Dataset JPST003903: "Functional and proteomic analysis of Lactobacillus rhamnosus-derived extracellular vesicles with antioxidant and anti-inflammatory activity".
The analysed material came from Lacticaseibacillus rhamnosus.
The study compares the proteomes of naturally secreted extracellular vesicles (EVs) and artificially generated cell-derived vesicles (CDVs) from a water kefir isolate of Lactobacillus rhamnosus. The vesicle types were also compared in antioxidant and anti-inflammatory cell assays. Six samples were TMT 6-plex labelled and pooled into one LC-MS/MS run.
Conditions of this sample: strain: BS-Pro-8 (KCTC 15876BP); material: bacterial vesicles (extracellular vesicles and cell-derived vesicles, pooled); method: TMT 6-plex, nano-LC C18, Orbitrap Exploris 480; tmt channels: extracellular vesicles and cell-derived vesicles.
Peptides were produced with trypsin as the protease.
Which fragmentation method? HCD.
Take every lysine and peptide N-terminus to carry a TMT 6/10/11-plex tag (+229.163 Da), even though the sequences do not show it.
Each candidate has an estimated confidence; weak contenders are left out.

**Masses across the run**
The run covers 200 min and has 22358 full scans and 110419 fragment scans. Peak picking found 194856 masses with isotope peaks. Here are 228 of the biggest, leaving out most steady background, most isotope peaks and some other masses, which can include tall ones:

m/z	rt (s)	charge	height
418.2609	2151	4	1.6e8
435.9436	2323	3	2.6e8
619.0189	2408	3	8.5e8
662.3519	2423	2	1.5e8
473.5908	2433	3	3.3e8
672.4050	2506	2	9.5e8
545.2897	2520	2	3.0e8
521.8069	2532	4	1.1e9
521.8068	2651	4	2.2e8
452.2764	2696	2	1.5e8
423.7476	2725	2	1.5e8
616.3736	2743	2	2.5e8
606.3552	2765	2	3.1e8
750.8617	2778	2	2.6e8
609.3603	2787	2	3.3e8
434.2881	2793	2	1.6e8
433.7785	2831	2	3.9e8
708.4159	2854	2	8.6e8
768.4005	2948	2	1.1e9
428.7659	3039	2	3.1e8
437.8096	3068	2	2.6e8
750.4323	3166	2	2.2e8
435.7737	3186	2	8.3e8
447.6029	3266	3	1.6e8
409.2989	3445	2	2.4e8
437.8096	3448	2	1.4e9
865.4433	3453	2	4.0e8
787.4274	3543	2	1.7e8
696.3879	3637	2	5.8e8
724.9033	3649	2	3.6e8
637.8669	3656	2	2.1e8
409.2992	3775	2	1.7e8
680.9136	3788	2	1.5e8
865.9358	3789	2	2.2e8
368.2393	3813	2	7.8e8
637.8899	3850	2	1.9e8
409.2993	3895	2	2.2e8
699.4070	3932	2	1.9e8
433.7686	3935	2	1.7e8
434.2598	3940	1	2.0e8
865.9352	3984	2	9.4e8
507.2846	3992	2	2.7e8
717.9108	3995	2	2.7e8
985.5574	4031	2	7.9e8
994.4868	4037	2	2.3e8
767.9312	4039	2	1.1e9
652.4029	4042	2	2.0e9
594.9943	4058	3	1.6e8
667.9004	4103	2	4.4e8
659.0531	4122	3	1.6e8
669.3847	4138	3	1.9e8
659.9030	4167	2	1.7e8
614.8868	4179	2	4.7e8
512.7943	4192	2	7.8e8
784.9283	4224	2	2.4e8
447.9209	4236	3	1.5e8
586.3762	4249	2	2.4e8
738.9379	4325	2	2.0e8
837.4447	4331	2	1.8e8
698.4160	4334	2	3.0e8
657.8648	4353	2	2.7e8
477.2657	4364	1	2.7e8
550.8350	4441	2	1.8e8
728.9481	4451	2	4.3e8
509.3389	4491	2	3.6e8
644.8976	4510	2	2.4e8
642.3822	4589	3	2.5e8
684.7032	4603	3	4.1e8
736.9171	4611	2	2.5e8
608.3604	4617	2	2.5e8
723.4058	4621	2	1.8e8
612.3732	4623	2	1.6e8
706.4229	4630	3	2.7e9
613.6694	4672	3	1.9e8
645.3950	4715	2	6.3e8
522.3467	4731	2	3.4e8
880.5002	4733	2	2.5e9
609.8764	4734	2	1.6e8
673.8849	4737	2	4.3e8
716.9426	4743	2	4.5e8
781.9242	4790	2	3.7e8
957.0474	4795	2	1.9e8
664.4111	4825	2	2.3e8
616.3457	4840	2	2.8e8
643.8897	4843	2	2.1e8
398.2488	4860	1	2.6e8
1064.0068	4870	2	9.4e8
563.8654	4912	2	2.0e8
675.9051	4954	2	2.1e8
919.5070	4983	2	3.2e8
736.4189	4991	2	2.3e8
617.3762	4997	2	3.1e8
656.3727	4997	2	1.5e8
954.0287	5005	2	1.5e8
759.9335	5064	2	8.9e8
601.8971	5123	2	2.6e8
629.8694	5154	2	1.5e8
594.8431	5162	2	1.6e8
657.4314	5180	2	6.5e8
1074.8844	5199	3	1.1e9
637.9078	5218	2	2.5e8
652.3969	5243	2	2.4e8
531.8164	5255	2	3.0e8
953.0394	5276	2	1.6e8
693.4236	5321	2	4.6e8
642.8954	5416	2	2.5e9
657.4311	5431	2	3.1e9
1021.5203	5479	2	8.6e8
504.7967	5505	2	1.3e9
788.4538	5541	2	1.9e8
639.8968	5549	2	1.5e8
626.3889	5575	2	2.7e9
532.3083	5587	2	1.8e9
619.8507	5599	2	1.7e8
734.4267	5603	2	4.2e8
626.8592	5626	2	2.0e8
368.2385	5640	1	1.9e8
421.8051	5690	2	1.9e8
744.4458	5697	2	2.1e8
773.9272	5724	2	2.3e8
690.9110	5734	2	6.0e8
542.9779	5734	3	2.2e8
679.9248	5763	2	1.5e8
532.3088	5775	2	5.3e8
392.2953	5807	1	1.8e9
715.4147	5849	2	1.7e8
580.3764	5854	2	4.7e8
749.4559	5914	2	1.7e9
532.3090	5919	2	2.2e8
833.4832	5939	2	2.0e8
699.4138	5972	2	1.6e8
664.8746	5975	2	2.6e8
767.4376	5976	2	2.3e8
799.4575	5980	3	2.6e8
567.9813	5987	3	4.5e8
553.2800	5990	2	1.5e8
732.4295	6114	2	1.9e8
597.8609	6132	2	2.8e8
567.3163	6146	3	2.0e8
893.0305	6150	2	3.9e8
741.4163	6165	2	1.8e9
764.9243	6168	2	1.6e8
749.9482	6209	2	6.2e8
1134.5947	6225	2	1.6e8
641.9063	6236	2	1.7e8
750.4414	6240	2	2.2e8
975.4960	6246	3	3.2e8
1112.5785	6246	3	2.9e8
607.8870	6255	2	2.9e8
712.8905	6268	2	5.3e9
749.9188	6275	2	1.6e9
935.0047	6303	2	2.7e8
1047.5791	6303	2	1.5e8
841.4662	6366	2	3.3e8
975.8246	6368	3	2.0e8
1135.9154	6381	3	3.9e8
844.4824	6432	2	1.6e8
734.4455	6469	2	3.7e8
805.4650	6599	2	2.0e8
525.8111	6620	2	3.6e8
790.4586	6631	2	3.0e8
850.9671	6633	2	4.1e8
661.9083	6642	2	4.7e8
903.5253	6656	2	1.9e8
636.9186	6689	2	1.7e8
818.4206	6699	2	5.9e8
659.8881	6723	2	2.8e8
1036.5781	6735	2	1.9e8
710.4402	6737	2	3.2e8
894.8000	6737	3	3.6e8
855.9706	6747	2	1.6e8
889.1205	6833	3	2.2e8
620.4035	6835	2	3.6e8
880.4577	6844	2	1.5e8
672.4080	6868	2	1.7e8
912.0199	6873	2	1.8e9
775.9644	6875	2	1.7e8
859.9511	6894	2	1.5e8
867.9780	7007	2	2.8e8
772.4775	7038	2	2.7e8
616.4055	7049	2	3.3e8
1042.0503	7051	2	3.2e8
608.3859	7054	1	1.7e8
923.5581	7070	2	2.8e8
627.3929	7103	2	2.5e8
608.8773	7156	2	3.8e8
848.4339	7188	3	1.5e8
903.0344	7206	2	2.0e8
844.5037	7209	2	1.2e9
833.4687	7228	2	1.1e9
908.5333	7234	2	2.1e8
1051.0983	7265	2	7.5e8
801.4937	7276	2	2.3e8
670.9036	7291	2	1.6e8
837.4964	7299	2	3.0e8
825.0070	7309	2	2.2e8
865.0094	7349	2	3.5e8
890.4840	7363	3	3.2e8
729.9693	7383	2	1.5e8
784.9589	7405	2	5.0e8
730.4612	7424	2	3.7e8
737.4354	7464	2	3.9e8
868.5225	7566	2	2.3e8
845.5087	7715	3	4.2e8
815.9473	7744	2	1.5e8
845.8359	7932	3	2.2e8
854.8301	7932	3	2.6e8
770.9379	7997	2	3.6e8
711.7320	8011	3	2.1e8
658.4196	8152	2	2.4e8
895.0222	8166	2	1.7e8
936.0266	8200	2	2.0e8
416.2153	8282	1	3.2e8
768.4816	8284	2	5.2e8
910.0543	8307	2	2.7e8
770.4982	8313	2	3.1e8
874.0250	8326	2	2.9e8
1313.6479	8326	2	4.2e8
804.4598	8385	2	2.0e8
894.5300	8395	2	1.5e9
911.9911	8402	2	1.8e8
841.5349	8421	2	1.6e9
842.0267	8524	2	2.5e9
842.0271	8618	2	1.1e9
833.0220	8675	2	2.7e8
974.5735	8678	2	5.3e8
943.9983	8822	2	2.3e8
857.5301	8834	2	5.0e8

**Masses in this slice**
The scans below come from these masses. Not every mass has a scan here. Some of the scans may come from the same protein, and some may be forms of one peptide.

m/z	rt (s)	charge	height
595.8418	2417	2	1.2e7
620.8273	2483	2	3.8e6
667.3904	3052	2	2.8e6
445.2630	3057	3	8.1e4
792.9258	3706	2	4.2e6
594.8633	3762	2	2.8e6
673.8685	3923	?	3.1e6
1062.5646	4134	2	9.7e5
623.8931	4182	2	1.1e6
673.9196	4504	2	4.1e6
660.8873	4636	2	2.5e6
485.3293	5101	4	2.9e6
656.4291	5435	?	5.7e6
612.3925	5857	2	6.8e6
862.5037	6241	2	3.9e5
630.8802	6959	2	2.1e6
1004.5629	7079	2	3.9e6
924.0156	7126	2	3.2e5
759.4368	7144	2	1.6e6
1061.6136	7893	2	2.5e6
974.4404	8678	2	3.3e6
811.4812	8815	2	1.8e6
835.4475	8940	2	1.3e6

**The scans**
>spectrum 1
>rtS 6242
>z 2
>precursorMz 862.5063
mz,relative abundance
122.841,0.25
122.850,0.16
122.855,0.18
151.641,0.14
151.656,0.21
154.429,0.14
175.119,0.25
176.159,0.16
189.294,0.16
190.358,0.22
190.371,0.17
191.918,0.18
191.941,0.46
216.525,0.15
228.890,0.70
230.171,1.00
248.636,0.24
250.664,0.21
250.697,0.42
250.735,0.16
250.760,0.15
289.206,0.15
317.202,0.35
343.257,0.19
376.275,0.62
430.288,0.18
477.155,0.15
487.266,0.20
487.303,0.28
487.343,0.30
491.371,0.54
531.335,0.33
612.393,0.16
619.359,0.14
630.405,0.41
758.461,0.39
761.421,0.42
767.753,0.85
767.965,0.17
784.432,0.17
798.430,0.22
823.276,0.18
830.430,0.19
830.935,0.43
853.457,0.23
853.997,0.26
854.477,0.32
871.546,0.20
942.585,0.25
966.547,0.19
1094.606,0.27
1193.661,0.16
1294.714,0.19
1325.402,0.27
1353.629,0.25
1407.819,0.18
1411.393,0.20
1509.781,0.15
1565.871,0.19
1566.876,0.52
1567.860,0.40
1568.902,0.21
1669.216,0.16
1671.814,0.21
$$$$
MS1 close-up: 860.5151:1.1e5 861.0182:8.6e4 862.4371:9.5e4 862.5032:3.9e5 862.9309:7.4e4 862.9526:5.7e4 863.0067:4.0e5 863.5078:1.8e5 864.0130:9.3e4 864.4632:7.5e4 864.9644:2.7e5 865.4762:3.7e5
Fragment matches: 230.171 (cleaved tag), 289.206 (a1), 317.202 (b1), 376.275 (y1), 430.288 (b2), 531.335 (b3), 612.393 (b4-H2O), 619.359 (y3), 630.405 (b4), 758.461 (b5), 853.457 (y5), 853.997 (precursor-NH3^2), 871.546 (b6), 942.585 (b7), 966.547 (y6), 1094.606 (y7), 1193.661 (y8), 1294.714 (y9), 1407.819 (y10)
Best hit: SLTVQLAYQDK
Confidence: 99%
Protein: Uncharacterized protein (E6L36_04685, A0AB74IG57)

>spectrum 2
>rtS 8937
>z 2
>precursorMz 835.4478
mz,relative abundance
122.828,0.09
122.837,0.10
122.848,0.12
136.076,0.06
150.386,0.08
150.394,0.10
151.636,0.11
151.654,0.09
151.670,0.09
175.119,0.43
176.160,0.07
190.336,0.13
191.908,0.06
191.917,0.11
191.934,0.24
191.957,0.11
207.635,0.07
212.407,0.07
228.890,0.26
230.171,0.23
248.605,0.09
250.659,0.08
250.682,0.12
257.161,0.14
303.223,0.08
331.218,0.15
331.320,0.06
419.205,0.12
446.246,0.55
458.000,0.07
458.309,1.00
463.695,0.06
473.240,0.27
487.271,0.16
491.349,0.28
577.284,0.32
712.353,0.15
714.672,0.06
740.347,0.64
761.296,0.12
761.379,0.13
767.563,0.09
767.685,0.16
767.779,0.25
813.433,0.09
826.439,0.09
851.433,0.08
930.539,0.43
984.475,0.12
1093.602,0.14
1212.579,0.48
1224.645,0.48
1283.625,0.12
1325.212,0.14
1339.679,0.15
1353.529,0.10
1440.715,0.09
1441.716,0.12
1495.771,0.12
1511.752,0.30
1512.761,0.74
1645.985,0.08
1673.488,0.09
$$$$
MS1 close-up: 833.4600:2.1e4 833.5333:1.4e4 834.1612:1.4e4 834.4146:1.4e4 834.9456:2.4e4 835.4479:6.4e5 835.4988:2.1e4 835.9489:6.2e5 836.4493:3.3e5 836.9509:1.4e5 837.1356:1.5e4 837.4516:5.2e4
Fragment matches: 136.076 (imm(Y)), 175.119 (y1), 230.171 (cleaved tag), 257.161 (y2-NH3), 303.223 (a1), 331.218 (b1), 446.246 (b2), 458.309 (y4), 473.240 (int(PFLD)), 577.284 (b3), 712.353 (a4), 740.347 (b4), 826.439 (precursor-H2O^2), 930.539 (y8), 984.475 (b6), 1093.602 (y9), 1212.579 (b8), 1224.645 (y10), 1283.625 (b9), 1339.679 (y11), 1495.771 (b11)
Best hit: TDMYPFLDALVR
Confidence: 99%
Protein: SDR family oxidoreductase (E6L36_04235, A0AB74IAR3)

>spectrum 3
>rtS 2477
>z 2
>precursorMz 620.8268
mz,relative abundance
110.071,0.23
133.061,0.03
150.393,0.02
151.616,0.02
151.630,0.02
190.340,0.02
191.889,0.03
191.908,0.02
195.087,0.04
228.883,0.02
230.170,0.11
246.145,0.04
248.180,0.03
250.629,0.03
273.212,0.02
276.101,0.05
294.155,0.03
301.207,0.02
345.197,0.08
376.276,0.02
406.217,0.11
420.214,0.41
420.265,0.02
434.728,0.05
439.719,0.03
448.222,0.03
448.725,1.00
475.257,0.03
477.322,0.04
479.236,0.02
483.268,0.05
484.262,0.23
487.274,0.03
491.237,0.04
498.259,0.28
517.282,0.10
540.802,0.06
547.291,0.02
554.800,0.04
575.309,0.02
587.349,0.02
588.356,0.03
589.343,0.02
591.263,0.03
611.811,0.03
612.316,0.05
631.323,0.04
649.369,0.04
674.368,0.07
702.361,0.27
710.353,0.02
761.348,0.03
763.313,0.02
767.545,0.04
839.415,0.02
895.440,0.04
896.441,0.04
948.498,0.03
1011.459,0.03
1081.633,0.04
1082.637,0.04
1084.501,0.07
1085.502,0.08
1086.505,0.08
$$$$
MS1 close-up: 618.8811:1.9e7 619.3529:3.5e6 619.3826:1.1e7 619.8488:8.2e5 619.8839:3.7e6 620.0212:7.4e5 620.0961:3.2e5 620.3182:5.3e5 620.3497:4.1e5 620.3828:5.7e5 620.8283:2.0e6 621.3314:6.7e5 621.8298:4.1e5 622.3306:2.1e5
Fragment matches: 110.071 (imm(H)), 133.061 (y1), 195.087 (int(HG)), 230.170 (cleaved tag), 246.145 (y2), 273.212 (a1), 294.155 (int(HGV)), 301.207 (b1), 420.214 (b7^2), 439.719 (b8-H2O^2), 448.725 (b8^2), 498.259 (b9^2), 517.282 (b3), 554.800 (b10^2), 612.316 (precursor-NH3^2), 631.323 (b5), 674.368 (a6), 702.361 (b6), 839.415 (b7), 896.441 (b8)
Best hit: ATDGGAHGVIN
Confidence: 99%
Protein: Alcohol dehydrogenase 1 (ADH1, P00330, Saccharomyces cerevisiae), a common contaminant

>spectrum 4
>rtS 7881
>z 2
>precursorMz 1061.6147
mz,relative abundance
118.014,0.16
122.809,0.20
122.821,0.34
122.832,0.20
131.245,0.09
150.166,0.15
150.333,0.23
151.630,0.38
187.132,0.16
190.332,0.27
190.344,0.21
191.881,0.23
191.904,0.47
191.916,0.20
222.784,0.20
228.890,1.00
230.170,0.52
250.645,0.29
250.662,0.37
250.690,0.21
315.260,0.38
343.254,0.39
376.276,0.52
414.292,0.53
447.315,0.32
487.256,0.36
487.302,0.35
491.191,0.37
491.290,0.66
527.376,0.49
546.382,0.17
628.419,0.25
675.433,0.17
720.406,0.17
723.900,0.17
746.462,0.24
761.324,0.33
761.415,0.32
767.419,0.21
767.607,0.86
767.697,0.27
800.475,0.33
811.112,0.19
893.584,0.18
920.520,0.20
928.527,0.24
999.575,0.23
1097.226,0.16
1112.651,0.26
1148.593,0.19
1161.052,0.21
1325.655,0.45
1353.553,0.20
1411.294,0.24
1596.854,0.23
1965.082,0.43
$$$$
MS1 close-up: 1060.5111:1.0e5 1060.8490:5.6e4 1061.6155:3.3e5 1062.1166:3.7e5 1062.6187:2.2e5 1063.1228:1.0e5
Fragment matches: 230.170 (cleaved tag), 315.260 (a1), 343.254 (b1), 376.276 (y1), 414.292 (b2), 447.315 (y2), 527.376 (b3), 546.382 (y3), 628.419 (b4), 675.433 (y4), 746.462 (y5), 800.475 (b6), 928.527 (b7), 999.575 (b8), 1112.651 (b9)
Best hit: LAITGDQALTYAEVAK
Confidence: 99%
Protein: SDR family oxidoreductase (E6L36_04235, A0AB74IAR3)

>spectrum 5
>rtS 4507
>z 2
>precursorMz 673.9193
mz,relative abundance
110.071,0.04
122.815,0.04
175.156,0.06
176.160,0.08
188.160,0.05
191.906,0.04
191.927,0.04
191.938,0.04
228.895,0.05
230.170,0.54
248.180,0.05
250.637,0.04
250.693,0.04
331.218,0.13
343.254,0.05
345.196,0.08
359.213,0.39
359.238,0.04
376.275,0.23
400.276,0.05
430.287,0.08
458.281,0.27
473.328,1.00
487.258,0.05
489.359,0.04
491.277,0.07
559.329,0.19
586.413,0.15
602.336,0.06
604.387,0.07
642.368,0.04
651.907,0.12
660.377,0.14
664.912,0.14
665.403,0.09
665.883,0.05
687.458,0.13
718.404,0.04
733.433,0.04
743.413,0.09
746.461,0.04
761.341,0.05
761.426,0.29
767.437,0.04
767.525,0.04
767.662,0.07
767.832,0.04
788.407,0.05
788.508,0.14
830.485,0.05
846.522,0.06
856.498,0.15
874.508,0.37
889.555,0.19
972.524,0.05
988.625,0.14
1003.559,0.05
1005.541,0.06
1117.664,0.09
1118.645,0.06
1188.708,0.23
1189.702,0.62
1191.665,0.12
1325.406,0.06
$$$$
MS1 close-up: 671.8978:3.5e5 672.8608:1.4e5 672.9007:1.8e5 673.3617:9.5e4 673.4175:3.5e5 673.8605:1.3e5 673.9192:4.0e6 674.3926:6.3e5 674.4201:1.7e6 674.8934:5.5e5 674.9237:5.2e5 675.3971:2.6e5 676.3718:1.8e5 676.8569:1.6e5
Fragment matches: 230.170 (cleaved tag), 331.218 (a1), 359.213 (b1), 376.275 (y1), 430.287 (a2), 458.281 (b2), 473.328 (y2), 559.329 (b3), 586.413 (y3), 642.368 (b4-H2O), 660.377 (b4), 664.912 (precursor-H2O^2), 665.403 (precursor-NH3^2), 687.458 (y4), 733.433 (a5), 743.413 (b5-H2O), 761.426 (b5), 788.508 (y5), 856.498 (b6-H2O), 874.508 (b6), 889.555 (y6), 988.625 (y7)
Best hit: EVTTTLPK
Confidence: 99%
Protein: SDR family oxidoreductase (E6L36_04235, A0AB74IAR3)

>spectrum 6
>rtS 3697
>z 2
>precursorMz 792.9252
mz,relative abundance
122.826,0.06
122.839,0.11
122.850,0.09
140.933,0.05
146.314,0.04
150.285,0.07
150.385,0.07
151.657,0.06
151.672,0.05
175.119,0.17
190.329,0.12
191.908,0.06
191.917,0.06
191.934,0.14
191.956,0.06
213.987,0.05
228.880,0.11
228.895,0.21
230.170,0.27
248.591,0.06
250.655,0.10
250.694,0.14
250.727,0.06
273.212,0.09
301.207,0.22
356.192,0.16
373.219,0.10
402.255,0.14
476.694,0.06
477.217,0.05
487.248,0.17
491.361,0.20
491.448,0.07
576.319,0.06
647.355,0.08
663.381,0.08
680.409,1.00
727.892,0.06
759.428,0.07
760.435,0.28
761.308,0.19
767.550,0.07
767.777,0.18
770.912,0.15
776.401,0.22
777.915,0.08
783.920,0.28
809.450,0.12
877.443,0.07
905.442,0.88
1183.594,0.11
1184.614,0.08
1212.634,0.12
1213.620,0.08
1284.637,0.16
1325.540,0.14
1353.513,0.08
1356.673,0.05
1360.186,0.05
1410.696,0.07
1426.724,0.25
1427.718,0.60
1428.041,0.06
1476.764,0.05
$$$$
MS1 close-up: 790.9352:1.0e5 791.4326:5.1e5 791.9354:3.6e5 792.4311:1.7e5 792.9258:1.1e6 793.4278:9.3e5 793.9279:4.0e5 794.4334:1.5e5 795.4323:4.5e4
Fragment matches: 175.119 (y1), 230.170 (cleaved tag), 273.212 (a1), 301.207 (b1), 356.192 (y3-NH3), 373.219 (y3), 402.255 (b2), 576.319 (b4), 647.355 (b5), 663.381 (y6-NH3), 680.409 (y6), 776.401 (b6), 783.920 (precursor-H2O^2), 809.450 (y7), 877.443 (a7), 905.442 (b7), 1183.594 (y11), 1212.634 (b10), 1284.637 (y12)
Best hit: ATSSAEEPPLPTR
Confidence: 99%
Protein: Uncharacterized protein (E6L36_04685, A0AB74IG57)

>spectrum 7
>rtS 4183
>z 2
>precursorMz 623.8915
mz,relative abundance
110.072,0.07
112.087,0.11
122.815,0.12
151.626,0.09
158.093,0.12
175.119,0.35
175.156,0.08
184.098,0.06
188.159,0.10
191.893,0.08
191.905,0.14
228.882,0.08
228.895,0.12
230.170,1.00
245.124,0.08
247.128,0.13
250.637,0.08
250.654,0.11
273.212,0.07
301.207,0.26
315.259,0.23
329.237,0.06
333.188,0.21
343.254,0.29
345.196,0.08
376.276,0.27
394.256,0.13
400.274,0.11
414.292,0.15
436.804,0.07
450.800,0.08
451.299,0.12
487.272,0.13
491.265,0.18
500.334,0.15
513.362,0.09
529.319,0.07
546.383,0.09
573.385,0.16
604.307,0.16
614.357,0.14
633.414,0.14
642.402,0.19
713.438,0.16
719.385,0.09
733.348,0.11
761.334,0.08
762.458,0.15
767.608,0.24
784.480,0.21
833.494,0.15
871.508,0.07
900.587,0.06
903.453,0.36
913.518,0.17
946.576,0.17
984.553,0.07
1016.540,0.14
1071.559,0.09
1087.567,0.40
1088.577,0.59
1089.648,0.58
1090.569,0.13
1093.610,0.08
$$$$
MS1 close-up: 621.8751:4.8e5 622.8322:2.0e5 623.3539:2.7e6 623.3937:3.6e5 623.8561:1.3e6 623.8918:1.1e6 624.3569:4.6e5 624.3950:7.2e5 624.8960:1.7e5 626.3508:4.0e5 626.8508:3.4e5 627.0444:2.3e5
Fragment matches: 230.170 (cleaved tag), 273.212 (a1), 301.207 (b1), 376.276 (y1), 414.292 (b2), 546.383 (y3), 633.414 (y4), 762.458 (y5), 833.494 (y6), 871.508 (b7), 946.576 (y7)
Best hit: ALAESGIK
Confidence: 90%
Protein: Hydantoinase/oxoprolinase family protein (CYJ91_08405, A0AAP8J0V0)

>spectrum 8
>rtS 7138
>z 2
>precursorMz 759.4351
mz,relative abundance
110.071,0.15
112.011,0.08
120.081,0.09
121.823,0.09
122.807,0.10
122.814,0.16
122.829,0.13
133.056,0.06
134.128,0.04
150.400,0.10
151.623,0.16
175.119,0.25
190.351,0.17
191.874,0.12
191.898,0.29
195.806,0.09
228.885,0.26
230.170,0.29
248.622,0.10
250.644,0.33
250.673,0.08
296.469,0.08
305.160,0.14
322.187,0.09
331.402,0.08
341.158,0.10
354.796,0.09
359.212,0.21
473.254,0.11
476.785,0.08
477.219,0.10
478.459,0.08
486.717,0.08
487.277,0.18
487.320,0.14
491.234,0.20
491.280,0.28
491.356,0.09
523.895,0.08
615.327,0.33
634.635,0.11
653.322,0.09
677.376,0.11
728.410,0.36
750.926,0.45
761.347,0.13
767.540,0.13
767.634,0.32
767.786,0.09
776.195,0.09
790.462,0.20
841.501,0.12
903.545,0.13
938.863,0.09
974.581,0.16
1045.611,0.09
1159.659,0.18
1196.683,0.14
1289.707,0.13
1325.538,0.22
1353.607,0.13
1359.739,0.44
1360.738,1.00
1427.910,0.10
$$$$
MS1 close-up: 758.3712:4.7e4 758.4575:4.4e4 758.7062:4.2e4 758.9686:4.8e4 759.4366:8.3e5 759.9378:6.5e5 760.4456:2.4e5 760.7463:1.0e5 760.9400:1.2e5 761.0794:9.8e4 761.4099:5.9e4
Fragment matches: 120.081 (imm(F)), 175.119 (y1), 230.170 (cleaved tag), 305.160 (y2-NH3), 322.187 (y2), 359.212 (b1), 473.254 (b2), 615.327 (b4), 677.376 (y6), 728.410 (b5), 750.926 (precursor-NH3^2), 790.462 (y7), 841.501 (b6), 903.545 (y8), 974.581 (y9), 1045.611 (y10), 1159.659 (y11), 1196.683 (b10)
Best hit: ENAAILNAGLFR
Confidence: 99%
Protein: Hydantoinase/oxoprolinase family protein (CYJ91_08405, A0AAP8J0V0)

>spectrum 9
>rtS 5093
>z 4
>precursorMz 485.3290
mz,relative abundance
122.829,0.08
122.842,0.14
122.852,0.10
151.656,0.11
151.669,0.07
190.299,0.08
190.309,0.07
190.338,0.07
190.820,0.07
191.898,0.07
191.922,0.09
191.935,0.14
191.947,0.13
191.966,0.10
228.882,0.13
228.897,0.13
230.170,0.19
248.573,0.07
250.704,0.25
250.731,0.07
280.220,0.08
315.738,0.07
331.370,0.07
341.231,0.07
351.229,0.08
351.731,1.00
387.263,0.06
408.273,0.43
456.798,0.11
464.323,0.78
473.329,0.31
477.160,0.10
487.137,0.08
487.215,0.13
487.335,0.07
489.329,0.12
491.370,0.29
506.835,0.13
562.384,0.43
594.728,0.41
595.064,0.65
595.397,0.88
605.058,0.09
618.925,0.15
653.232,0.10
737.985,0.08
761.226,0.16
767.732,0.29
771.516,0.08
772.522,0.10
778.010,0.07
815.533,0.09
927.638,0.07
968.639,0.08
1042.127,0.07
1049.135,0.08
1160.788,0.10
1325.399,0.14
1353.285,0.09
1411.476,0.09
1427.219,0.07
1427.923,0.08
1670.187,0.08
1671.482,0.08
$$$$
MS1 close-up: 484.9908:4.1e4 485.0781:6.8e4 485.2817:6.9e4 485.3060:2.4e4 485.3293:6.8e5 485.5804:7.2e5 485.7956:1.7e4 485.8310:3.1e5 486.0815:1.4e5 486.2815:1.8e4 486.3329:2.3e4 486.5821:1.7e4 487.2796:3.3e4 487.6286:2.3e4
Fragment matches: 230.170 (cleaved tag), 351.731 (b2^2), 408.273 (b3^2), 456.798 (b4^2), 464.323 (y4^2), 473.329 (y2), 489.329 (b7^3), 562.384 (y6^2), 618.925 (y7^2), 815.533 (b3), 927.638 (y4)
Best hit: KDIPVPKPK
Confidence: 98%
Protein: Alcohol dehydrogenase 1 (ADH1, P00330, Saccharomyces cerevisiae), a common contaminant

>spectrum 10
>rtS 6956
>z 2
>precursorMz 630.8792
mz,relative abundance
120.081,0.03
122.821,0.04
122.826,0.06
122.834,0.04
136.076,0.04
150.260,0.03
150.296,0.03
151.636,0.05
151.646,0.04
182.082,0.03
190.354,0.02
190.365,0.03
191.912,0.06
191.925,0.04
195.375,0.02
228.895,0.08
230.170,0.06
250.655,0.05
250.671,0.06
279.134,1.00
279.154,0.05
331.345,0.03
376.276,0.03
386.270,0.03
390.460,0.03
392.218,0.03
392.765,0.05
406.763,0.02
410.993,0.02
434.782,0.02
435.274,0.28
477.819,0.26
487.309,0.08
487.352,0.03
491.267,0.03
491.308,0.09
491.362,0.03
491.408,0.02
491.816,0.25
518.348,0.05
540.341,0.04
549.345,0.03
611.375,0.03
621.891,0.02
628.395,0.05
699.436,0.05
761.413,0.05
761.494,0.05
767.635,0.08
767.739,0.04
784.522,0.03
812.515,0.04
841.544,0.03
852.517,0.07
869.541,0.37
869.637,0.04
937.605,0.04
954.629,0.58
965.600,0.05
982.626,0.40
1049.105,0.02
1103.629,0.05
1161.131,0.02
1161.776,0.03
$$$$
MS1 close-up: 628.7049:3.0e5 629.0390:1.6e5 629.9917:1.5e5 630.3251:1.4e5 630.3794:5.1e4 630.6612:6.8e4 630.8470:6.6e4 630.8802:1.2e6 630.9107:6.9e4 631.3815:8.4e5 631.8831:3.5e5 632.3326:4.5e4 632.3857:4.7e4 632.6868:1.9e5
Fragment matches: 136.076 (imm(Y)), 182.082 (y1), 230.170 (cleaved tag), 279.134 (y2), 386.270 (b1), 392.218 (y3), 406.763 (b5^2), 435.274 (b6^2), 491.816 (b7^2), 540.341 (b8^2), 611.375 (b3-NH3), 628.395 (b3), 699.436 (b4), 784.522 (a5), 812.515 (b5), 841.544 (a6), 852.517 (b6-NH3), 869.541 (b6), 954.629 (a7), 965.600 (b7-NH3), 982.626 (b7)
Best hit: RIEALGLPY
Confidence: 99%
Protein: SDR family oxidoreductase (E6L36_04235, A0AB74IAR3)

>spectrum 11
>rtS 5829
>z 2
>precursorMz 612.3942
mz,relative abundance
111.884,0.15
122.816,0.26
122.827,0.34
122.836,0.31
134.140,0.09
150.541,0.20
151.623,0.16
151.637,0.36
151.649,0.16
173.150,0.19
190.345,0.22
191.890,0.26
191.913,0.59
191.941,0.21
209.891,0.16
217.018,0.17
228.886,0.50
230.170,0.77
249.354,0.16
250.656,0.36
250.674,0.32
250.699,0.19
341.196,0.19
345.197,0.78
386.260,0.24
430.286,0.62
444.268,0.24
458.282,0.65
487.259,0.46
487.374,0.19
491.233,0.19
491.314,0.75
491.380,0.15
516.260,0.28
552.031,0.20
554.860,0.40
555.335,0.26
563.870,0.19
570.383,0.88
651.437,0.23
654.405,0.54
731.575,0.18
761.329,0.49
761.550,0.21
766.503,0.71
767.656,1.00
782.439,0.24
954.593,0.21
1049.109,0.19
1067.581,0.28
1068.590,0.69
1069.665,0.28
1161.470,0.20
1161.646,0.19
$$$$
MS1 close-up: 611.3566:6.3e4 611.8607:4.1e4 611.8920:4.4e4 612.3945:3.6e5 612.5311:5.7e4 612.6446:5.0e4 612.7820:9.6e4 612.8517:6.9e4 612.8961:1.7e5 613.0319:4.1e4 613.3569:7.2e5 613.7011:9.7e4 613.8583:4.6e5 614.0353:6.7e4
Fragment matches: 230.170 (cleaved tag), 345.197 (b1), 430.286 (a2), 458.282 (b2), 554.860 (b6^2), 555.335 (b3), 570.383 (y3), 651.437 (y4-H2O), 654.405 (b4), 766.503 (y5)
Best hit: DIPVPKP
Confidence: 95%
Protein: Alcohol dehydrogenase 1 (ADH1, P00330, Saccharomyces cerevisiae), a common contaminant

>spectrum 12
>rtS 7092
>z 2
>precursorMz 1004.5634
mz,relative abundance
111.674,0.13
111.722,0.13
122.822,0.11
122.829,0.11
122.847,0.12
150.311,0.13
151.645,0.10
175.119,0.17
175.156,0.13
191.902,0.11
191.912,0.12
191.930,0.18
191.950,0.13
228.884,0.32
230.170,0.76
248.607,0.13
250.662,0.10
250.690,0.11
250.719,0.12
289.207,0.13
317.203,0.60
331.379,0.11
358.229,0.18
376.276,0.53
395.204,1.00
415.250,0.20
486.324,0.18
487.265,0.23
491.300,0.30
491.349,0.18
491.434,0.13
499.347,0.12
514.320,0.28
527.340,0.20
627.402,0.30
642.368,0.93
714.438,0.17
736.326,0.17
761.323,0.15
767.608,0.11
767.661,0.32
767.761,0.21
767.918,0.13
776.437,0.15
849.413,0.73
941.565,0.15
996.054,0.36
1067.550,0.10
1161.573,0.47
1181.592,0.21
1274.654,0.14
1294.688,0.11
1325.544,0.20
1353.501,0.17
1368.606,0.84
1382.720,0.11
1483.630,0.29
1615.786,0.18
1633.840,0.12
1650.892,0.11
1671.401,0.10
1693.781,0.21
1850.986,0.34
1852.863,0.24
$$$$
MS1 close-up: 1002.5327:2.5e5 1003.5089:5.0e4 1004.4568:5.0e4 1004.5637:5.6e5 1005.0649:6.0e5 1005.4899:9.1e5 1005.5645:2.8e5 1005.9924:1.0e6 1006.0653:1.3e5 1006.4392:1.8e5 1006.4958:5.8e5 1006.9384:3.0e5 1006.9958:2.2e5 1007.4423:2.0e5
Fragment matches: 230.170 (cleaved tag), 358.229 (b1), 376.276 (y1), 415.250 (b2), 486.324 (a3), 491.300 (y2), 514.320 (b3), 627.402 (b4), 714.438 (b5), 776.437 (y5), 941.565 (b7), 996.054 (precursor-NH3^2), 1067.550 (y7), 1181.592 (y8), 1294.688 (y9), 1650.892 (y13)
Best hit: QGVLSLNYQGLDDK
Confidence: 99%
Protein: Uncharacterized protein (E6L36_04685, A0AB74IG57)

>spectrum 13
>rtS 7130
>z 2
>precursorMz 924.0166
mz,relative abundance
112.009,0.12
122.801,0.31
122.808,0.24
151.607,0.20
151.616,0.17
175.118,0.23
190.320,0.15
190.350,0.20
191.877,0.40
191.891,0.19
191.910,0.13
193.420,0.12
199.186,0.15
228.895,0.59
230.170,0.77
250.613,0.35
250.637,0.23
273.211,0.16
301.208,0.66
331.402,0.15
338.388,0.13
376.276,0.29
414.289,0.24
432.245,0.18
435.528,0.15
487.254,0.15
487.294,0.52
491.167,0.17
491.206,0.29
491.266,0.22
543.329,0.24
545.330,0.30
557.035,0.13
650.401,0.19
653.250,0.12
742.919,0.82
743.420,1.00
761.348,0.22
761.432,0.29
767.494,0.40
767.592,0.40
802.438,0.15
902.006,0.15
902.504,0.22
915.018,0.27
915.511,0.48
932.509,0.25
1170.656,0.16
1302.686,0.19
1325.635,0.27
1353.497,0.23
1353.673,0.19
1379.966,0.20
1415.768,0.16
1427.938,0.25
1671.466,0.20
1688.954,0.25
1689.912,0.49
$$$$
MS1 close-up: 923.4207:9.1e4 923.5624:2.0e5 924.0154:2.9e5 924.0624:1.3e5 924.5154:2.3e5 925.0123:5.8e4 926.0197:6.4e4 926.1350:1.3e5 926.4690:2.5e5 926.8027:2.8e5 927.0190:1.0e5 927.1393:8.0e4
Fragment matches: 175.118 (y1), 230.170 (cleaved tag), 273.211 (a1), 301.208 (b1), 432.245 (b2), 545.330 (b3), 802.438 (y7), 915.018 (precursor-H2O^2), 915.511 (y8), 932.509 (b7), 1302.686 (y12), 1415.768 (y13)
Best hit: AMLGTTQITNAIVER
Confidence: 90%
Protein: Hydantoinase/oxoprolinase family protein (CYJ91_08405, A0AAP8J0V0)

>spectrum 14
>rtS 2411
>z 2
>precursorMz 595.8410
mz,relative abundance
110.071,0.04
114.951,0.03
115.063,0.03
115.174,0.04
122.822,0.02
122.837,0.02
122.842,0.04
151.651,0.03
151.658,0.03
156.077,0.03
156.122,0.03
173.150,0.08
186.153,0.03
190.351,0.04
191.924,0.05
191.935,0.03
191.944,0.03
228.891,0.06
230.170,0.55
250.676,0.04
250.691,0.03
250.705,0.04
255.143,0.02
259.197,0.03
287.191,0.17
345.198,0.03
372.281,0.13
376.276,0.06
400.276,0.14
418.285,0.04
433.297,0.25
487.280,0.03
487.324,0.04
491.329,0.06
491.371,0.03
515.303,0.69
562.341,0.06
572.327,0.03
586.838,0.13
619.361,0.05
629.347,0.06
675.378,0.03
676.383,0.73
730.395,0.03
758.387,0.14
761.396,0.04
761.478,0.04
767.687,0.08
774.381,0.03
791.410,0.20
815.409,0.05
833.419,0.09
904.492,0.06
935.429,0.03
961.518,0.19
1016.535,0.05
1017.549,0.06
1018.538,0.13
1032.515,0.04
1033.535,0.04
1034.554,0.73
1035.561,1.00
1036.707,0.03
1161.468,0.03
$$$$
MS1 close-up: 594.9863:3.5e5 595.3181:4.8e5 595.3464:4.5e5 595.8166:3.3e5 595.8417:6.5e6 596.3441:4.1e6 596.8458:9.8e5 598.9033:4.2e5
Fragment matches: 230.170 (cleaved tag), 259.197 (a1), 287.191 (b1), 372.281 (a2), 376.276 (y1), 400.276 (b2), 433.297 (y2), 515.303 (b3), 562.341 (y3), 572.327 (b4), 586.838 (precursor-H2O^2), 619.361 (y4), 629.347 (b5), 676.383 (y5), 730.395 (a6), 758.387 (b6), 774.381 (y6-NH3), 791.410 (y6), 815.409 (b7), 904.492 (y7)
Best hit: GIDGGEGK
Confidence: 99%
Protein: Alcohol dehydrogenase 1 (ADH1, P00330, Saccharomyces cerevisiae), a common contaminant

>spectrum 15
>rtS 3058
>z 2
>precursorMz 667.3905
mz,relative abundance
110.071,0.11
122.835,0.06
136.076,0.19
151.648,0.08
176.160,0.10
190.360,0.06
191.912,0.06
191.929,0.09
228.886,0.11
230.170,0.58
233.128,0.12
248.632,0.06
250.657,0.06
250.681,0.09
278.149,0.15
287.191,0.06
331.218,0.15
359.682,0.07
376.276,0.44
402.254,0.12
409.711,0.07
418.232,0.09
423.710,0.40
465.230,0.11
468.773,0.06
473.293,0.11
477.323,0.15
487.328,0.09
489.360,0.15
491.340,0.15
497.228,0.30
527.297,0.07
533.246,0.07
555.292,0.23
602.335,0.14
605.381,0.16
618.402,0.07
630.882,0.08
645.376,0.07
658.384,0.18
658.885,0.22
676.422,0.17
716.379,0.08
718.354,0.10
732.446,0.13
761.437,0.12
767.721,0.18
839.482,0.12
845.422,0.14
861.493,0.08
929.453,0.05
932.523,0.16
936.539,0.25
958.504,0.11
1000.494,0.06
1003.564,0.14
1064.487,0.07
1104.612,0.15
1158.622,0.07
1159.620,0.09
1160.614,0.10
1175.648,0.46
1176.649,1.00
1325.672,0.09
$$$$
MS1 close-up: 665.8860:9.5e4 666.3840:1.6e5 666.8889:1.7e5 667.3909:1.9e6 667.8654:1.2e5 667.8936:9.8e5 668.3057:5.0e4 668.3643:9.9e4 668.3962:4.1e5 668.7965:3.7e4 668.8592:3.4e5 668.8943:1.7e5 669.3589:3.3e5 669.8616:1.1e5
Fragment matches: 230.170 (cleaved tag), 331.218 (b1), 376.276 (y1), 402.254 (b2), 473.293 (b3), 489.360 (y2), 602.335 (b4), 618.402 (y3), 658.384 (precursor-H2O^2), 658.885 (precursor-H2O^2+i), 716.379 (b5), 732.446 (y4), 845.422 (b6), 861.493 (y5), 932.523 (y6), 958.504 (b7), 1003.564 (y7)
Best hit: TAAENELK
Confidence: 99%
Protein: Uncharacterized protein (E6L36_04685, A0AB74IG57)
Likely also present: GMHYQM[Oxidation]APYAQTK, 3+, precursor 667.34. Ions: 418.232 (b2), 477.323 (y2), 555.292 (b3), 605.381 (y3), 676.422 (y4), 718.354 (b4), 839.482 (y5), 936.539 (y6), 1064.487 (b7)

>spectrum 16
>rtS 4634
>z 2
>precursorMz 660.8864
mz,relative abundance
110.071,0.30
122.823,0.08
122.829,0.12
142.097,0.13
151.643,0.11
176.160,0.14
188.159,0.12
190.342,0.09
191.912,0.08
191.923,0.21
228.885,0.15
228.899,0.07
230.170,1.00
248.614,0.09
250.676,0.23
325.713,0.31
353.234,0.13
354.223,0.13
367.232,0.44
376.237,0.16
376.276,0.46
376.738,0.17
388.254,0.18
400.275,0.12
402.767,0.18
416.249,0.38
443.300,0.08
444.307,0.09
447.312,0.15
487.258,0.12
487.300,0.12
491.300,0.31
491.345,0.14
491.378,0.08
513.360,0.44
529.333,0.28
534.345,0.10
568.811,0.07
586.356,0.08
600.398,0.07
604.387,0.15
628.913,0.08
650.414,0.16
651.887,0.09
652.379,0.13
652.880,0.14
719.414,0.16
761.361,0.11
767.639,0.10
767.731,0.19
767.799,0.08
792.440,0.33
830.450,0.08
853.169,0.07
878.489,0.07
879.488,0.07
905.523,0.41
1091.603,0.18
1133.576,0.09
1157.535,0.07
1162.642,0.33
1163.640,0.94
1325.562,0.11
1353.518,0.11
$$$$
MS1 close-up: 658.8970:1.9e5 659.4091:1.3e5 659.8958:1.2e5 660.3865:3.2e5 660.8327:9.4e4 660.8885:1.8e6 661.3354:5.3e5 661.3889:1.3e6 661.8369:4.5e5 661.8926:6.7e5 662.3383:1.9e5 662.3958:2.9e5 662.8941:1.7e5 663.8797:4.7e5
Fragment matches: 230.170 (cleaved tag), 376.276 (y1), 388.254 (a1), 416.249 (b1), 447.312 (y2), 529.333 (b2), 534.345 (y3), 586.356 (b3), 651.887 (precursor-H2O^2), 652.379 (precursor-NH3^2), 652.880 (precursor-NH3^2+i), 792.440 (y6), 905.523 (y7)
Best hit: WLGSNSAK
Confidence: 99%
Protein: Uncharacterized protein (E6L36_04685, A0AB74IG57)

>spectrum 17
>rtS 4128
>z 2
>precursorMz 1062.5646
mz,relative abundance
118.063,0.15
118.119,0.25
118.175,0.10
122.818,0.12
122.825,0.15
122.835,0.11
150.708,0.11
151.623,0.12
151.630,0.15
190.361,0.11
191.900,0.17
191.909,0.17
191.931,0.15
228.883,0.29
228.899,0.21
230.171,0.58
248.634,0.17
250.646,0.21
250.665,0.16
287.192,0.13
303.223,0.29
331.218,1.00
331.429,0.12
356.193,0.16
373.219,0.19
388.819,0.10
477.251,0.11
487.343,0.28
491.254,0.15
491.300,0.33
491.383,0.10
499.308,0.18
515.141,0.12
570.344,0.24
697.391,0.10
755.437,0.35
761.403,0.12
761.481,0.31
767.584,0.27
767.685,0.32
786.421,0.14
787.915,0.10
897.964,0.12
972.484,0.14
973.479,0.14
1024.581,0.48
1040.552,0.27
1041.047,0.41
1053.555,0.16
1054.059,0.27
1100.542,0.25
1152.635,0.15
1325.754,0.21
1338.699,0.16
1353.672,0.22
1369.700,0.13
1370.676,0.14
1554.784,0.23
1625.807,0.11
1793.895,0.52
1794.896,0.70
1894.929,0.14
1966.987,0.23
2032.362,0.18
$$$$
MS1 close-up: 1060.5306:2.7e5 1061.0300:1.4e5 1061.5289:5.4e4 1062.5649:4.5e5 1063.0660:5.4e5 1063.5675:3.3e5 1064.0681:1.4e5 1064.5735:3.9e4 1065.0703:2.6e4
Fragment matches: 230.171 (cleaved tag), 303.223 (a1), 331.218 (b1), 356.193 (y3-NH3), 373.219 (y3), 499.308 (b3), 570.344 (b4), 755.437 (y7), 786.421 (b6), 972.484 (b8), 973.479 (b8+i), 1024.581 (y10), 1053.555 (precursor-H2O^2), 1054.059 (precursor-NH3^2), 1100.542 (b9), 1152.635 (y11), 1338.699 (y13), 1554.784 (y15), 1625.807 (y16), 1793.895 (y18), 1794.896 (y18+i)
Best hit: TPAASEGEQPATPATLPTR
Confidence: 90%
Protein: Uncharacterized protein (E6L36_04685, A0AB74IG57)

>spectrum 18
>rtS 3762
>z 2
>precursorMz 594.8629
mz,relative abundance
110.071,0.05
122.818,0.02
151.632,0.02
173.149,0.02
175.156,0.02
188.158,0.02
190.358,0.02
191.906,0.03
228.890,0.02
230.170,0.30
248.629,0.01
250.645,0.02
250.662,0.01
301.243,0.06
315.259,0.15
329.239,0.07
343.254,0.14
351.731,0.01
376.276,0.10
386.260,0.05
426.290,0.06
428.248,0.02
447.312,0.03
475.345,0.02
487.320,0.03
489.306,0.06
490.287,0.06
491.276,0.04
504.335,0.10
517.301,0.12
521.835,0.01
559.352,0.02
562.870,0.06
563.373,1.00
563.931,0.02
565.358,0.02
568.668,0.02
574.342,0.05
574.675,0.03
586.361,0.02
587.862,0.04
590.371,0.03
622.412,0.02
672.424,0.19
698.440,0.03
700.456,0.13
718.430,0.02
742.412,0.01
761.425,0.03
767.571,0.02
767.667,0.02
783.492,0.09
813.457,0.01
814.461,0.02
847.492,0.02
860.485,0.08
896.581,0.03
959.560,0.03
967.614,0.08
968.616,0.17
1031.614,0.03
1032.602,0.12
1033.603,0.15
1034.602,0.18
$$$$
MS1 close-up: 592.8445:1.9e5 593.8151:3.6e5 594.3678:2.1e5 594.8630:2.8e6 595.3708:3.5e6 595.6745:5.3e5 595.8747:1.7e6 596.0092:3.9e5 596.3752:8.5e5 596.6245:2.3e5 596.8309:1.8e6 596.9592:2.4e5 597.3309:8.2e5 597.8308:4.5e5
Fragment matches: 230.170 (cleaved tag), 301.243 (a1), 329.239 (b1), 376.276 (y1), 386.260 (b2), 447.312 (y2), 489.306 (a3), 504.335 (y3), 517.301 (b3), 672.424 (y5), 742.412 (b6), 813.457 (b7), 860.485 (y7)
Best hit: VGMPAGAK
Confidence: 99%
Protein: Alcohol dehydrogenase 1 (ADH1, P00330, Saccharomyces cerevisiae), a common contaminant

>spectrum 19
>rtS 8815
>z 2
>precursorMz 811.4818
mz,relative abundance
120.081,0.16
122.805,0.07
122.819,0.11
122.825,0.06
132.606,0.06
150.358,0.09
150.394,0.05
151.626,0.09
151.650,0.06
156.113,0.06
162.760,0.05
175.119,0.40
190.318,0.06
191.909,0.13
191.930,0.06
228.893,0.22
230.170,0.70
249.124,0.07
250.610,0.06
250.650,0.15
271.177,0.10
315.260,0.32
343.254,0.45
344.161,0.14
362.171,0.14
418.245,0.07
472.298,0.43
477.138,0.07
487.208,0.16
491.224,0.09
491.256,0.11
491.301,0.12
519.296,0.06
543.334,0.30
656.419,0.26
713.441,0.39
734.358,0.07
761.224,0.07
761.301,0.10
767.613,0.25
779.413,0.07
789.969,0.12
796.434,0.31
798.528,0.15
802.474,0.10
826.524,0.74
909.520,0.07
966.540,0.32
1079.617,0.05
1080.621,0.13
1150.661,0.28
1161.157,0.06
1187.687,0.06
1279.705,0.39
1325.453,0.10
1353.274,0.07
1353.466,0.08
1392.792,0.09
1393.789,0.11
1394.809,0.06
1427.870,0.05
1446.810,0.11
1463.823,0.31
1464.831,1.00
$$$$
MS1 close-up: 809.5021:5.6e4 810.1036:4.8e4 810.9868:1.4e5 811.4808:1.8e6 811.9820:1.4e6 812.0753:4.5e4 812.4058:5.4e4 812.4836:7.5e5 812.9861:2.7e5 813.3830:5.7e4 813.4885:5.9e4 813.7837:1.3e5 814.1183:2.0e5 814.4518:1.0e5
Fragment matches: 120.081 (imm(F)), 175.119 (y1), 230.170 (cleaved tag), 249.124 (int(TF)), 271.177 (y2-NH3), 315.260 (a1), 343.254 (b1), 344.161 (int(PYT-H2O)), 362.171 (int(PYT)), 418.245 (y3-NH3), 472.298 (b2), 519.296 (y4-NH3), 543.334 (b3), 656.419 (b4), 713.441 (b5), 779.413 (y6-NH3), 796.434 (y6), 798.528 (a6), 802.474 (precursor-H2O^2), 826.524 (b6), 909.520 (y7), 966.540 (y8), 1079.617 (y9), 1150.661 (y10), 1187.687 (b9), 1279.705 (y11)
Best hit: IEALGLPYTFIR
Confidence: 99%
Protein: SDR family oxidoreductase (E6L36_04235, A0AB74IAR3)

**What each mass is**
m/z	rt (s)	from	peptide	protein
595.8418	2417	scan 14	GIDGGEGK	ADH1 of Saccharomyces cerevisiae, a contaminant
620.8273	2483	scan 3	ATDGGAHGVIN	ADH1 of Saccharomyces cerevisiae, a contaminant
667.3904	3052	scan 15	TAAENELK	Uncharacterized protein (A0AB74IG57)
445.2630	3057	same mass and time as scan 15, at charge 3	TAAENELK	Uncharacterized protein (A0AB74IG57)
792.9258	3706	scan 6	ATSSAEEPPLPTR	Uncharacterized protein (A0AB74IG57)
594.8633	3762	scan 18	VGMPAGAK	ADH1 of Saccharomyces cerevisiae, a contaminant
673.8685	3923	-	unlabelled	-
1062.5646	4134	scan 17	TPAASEGEQPATPATLPTR	Uncharacterized protein (A0AB74IG57)
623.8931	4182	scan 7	ALAESGIK	Hydantoinase/oxoprolinase family protein (A0AAP8J0V0)
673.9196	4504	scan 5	EVTTTLPK	SDR family oxidoreductase (A0AB74IAR3)
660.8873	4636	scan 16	WLGSNSAK	Uncharacterized protein (A0AB74IG57)
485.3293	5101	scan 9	KDIPVPKPK	ADH1 of Saccharomyces cerevisiae, a contaminant
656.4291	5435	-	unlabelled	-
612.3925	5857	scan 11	DIPVPKP	ADH1 of Saccharomyces cerevisiae, a contaminant
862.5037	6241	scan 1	SLTVQLAYQDK	Uncharacterized protein (A0AB74IG57)
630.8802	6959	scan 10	RIEALGLPY	SDR family oxidoreductase (A0AB74IAR3)
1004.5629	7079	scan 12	QGVLSLNYQGLDDK	Uncharacterized protein (A0AB74IG57)
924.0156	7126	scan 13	AMLGTTQITNAIVER	Hydantoinase/oxoprolinase family protein (A0AAP8J0V0)
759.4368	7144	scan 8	ENAAILNAGLFR	Hydantoinase/oxoprolinase family protein (A0AAP8J0V0)
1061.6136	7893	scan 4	LAITGDQALTYAEVAK	SDR family oxidoreductase (A0AB74IAR3)
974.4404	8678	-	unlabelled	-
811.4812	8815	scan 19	IEALGLPYTFIR	SDR family oxidoreductase (A0AB74IAR3)
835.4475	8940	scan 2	TDMYPFLDALVR	SDR family oxidoreductase (A0AB74IAR3)

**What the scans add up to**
- Scans 1, 6, 12, 15, 16 and 17: 6 peptides of Uncharacterized protein (E6L36_04685, A0AB74IG57). These scans cover residues 92-99, 101-108, 150-163, 259-288 and 300-312 of its 319 residues.
- Scans 2, 4, 5, 10 and 19: 5 peptides of SDR family oxidoreductase (E6L36_04235, A0AB74IAR3). These scans cover residues 84-95, 123-135, 192-207 and 258-265 of its 289 residues.
- Scans 3, 9, 11, 14 and 18: 5 peptides of Alcohol dehydrogenase 1 (ADH1, P00330, Saccharomyces cerevisiae), a common contaminant. These scans cover residues 22-30, 200-207, 235-245 and 269-276 of its 348 residues.
- Scans 7, 8 and 13: 3 peptides of Hydantoinase/oxoprolinase family protein (CYJ91_08405, A0AAP8J0V0). These scans cover residues 61-75, 194-205 and 217-224 of its 518 residues.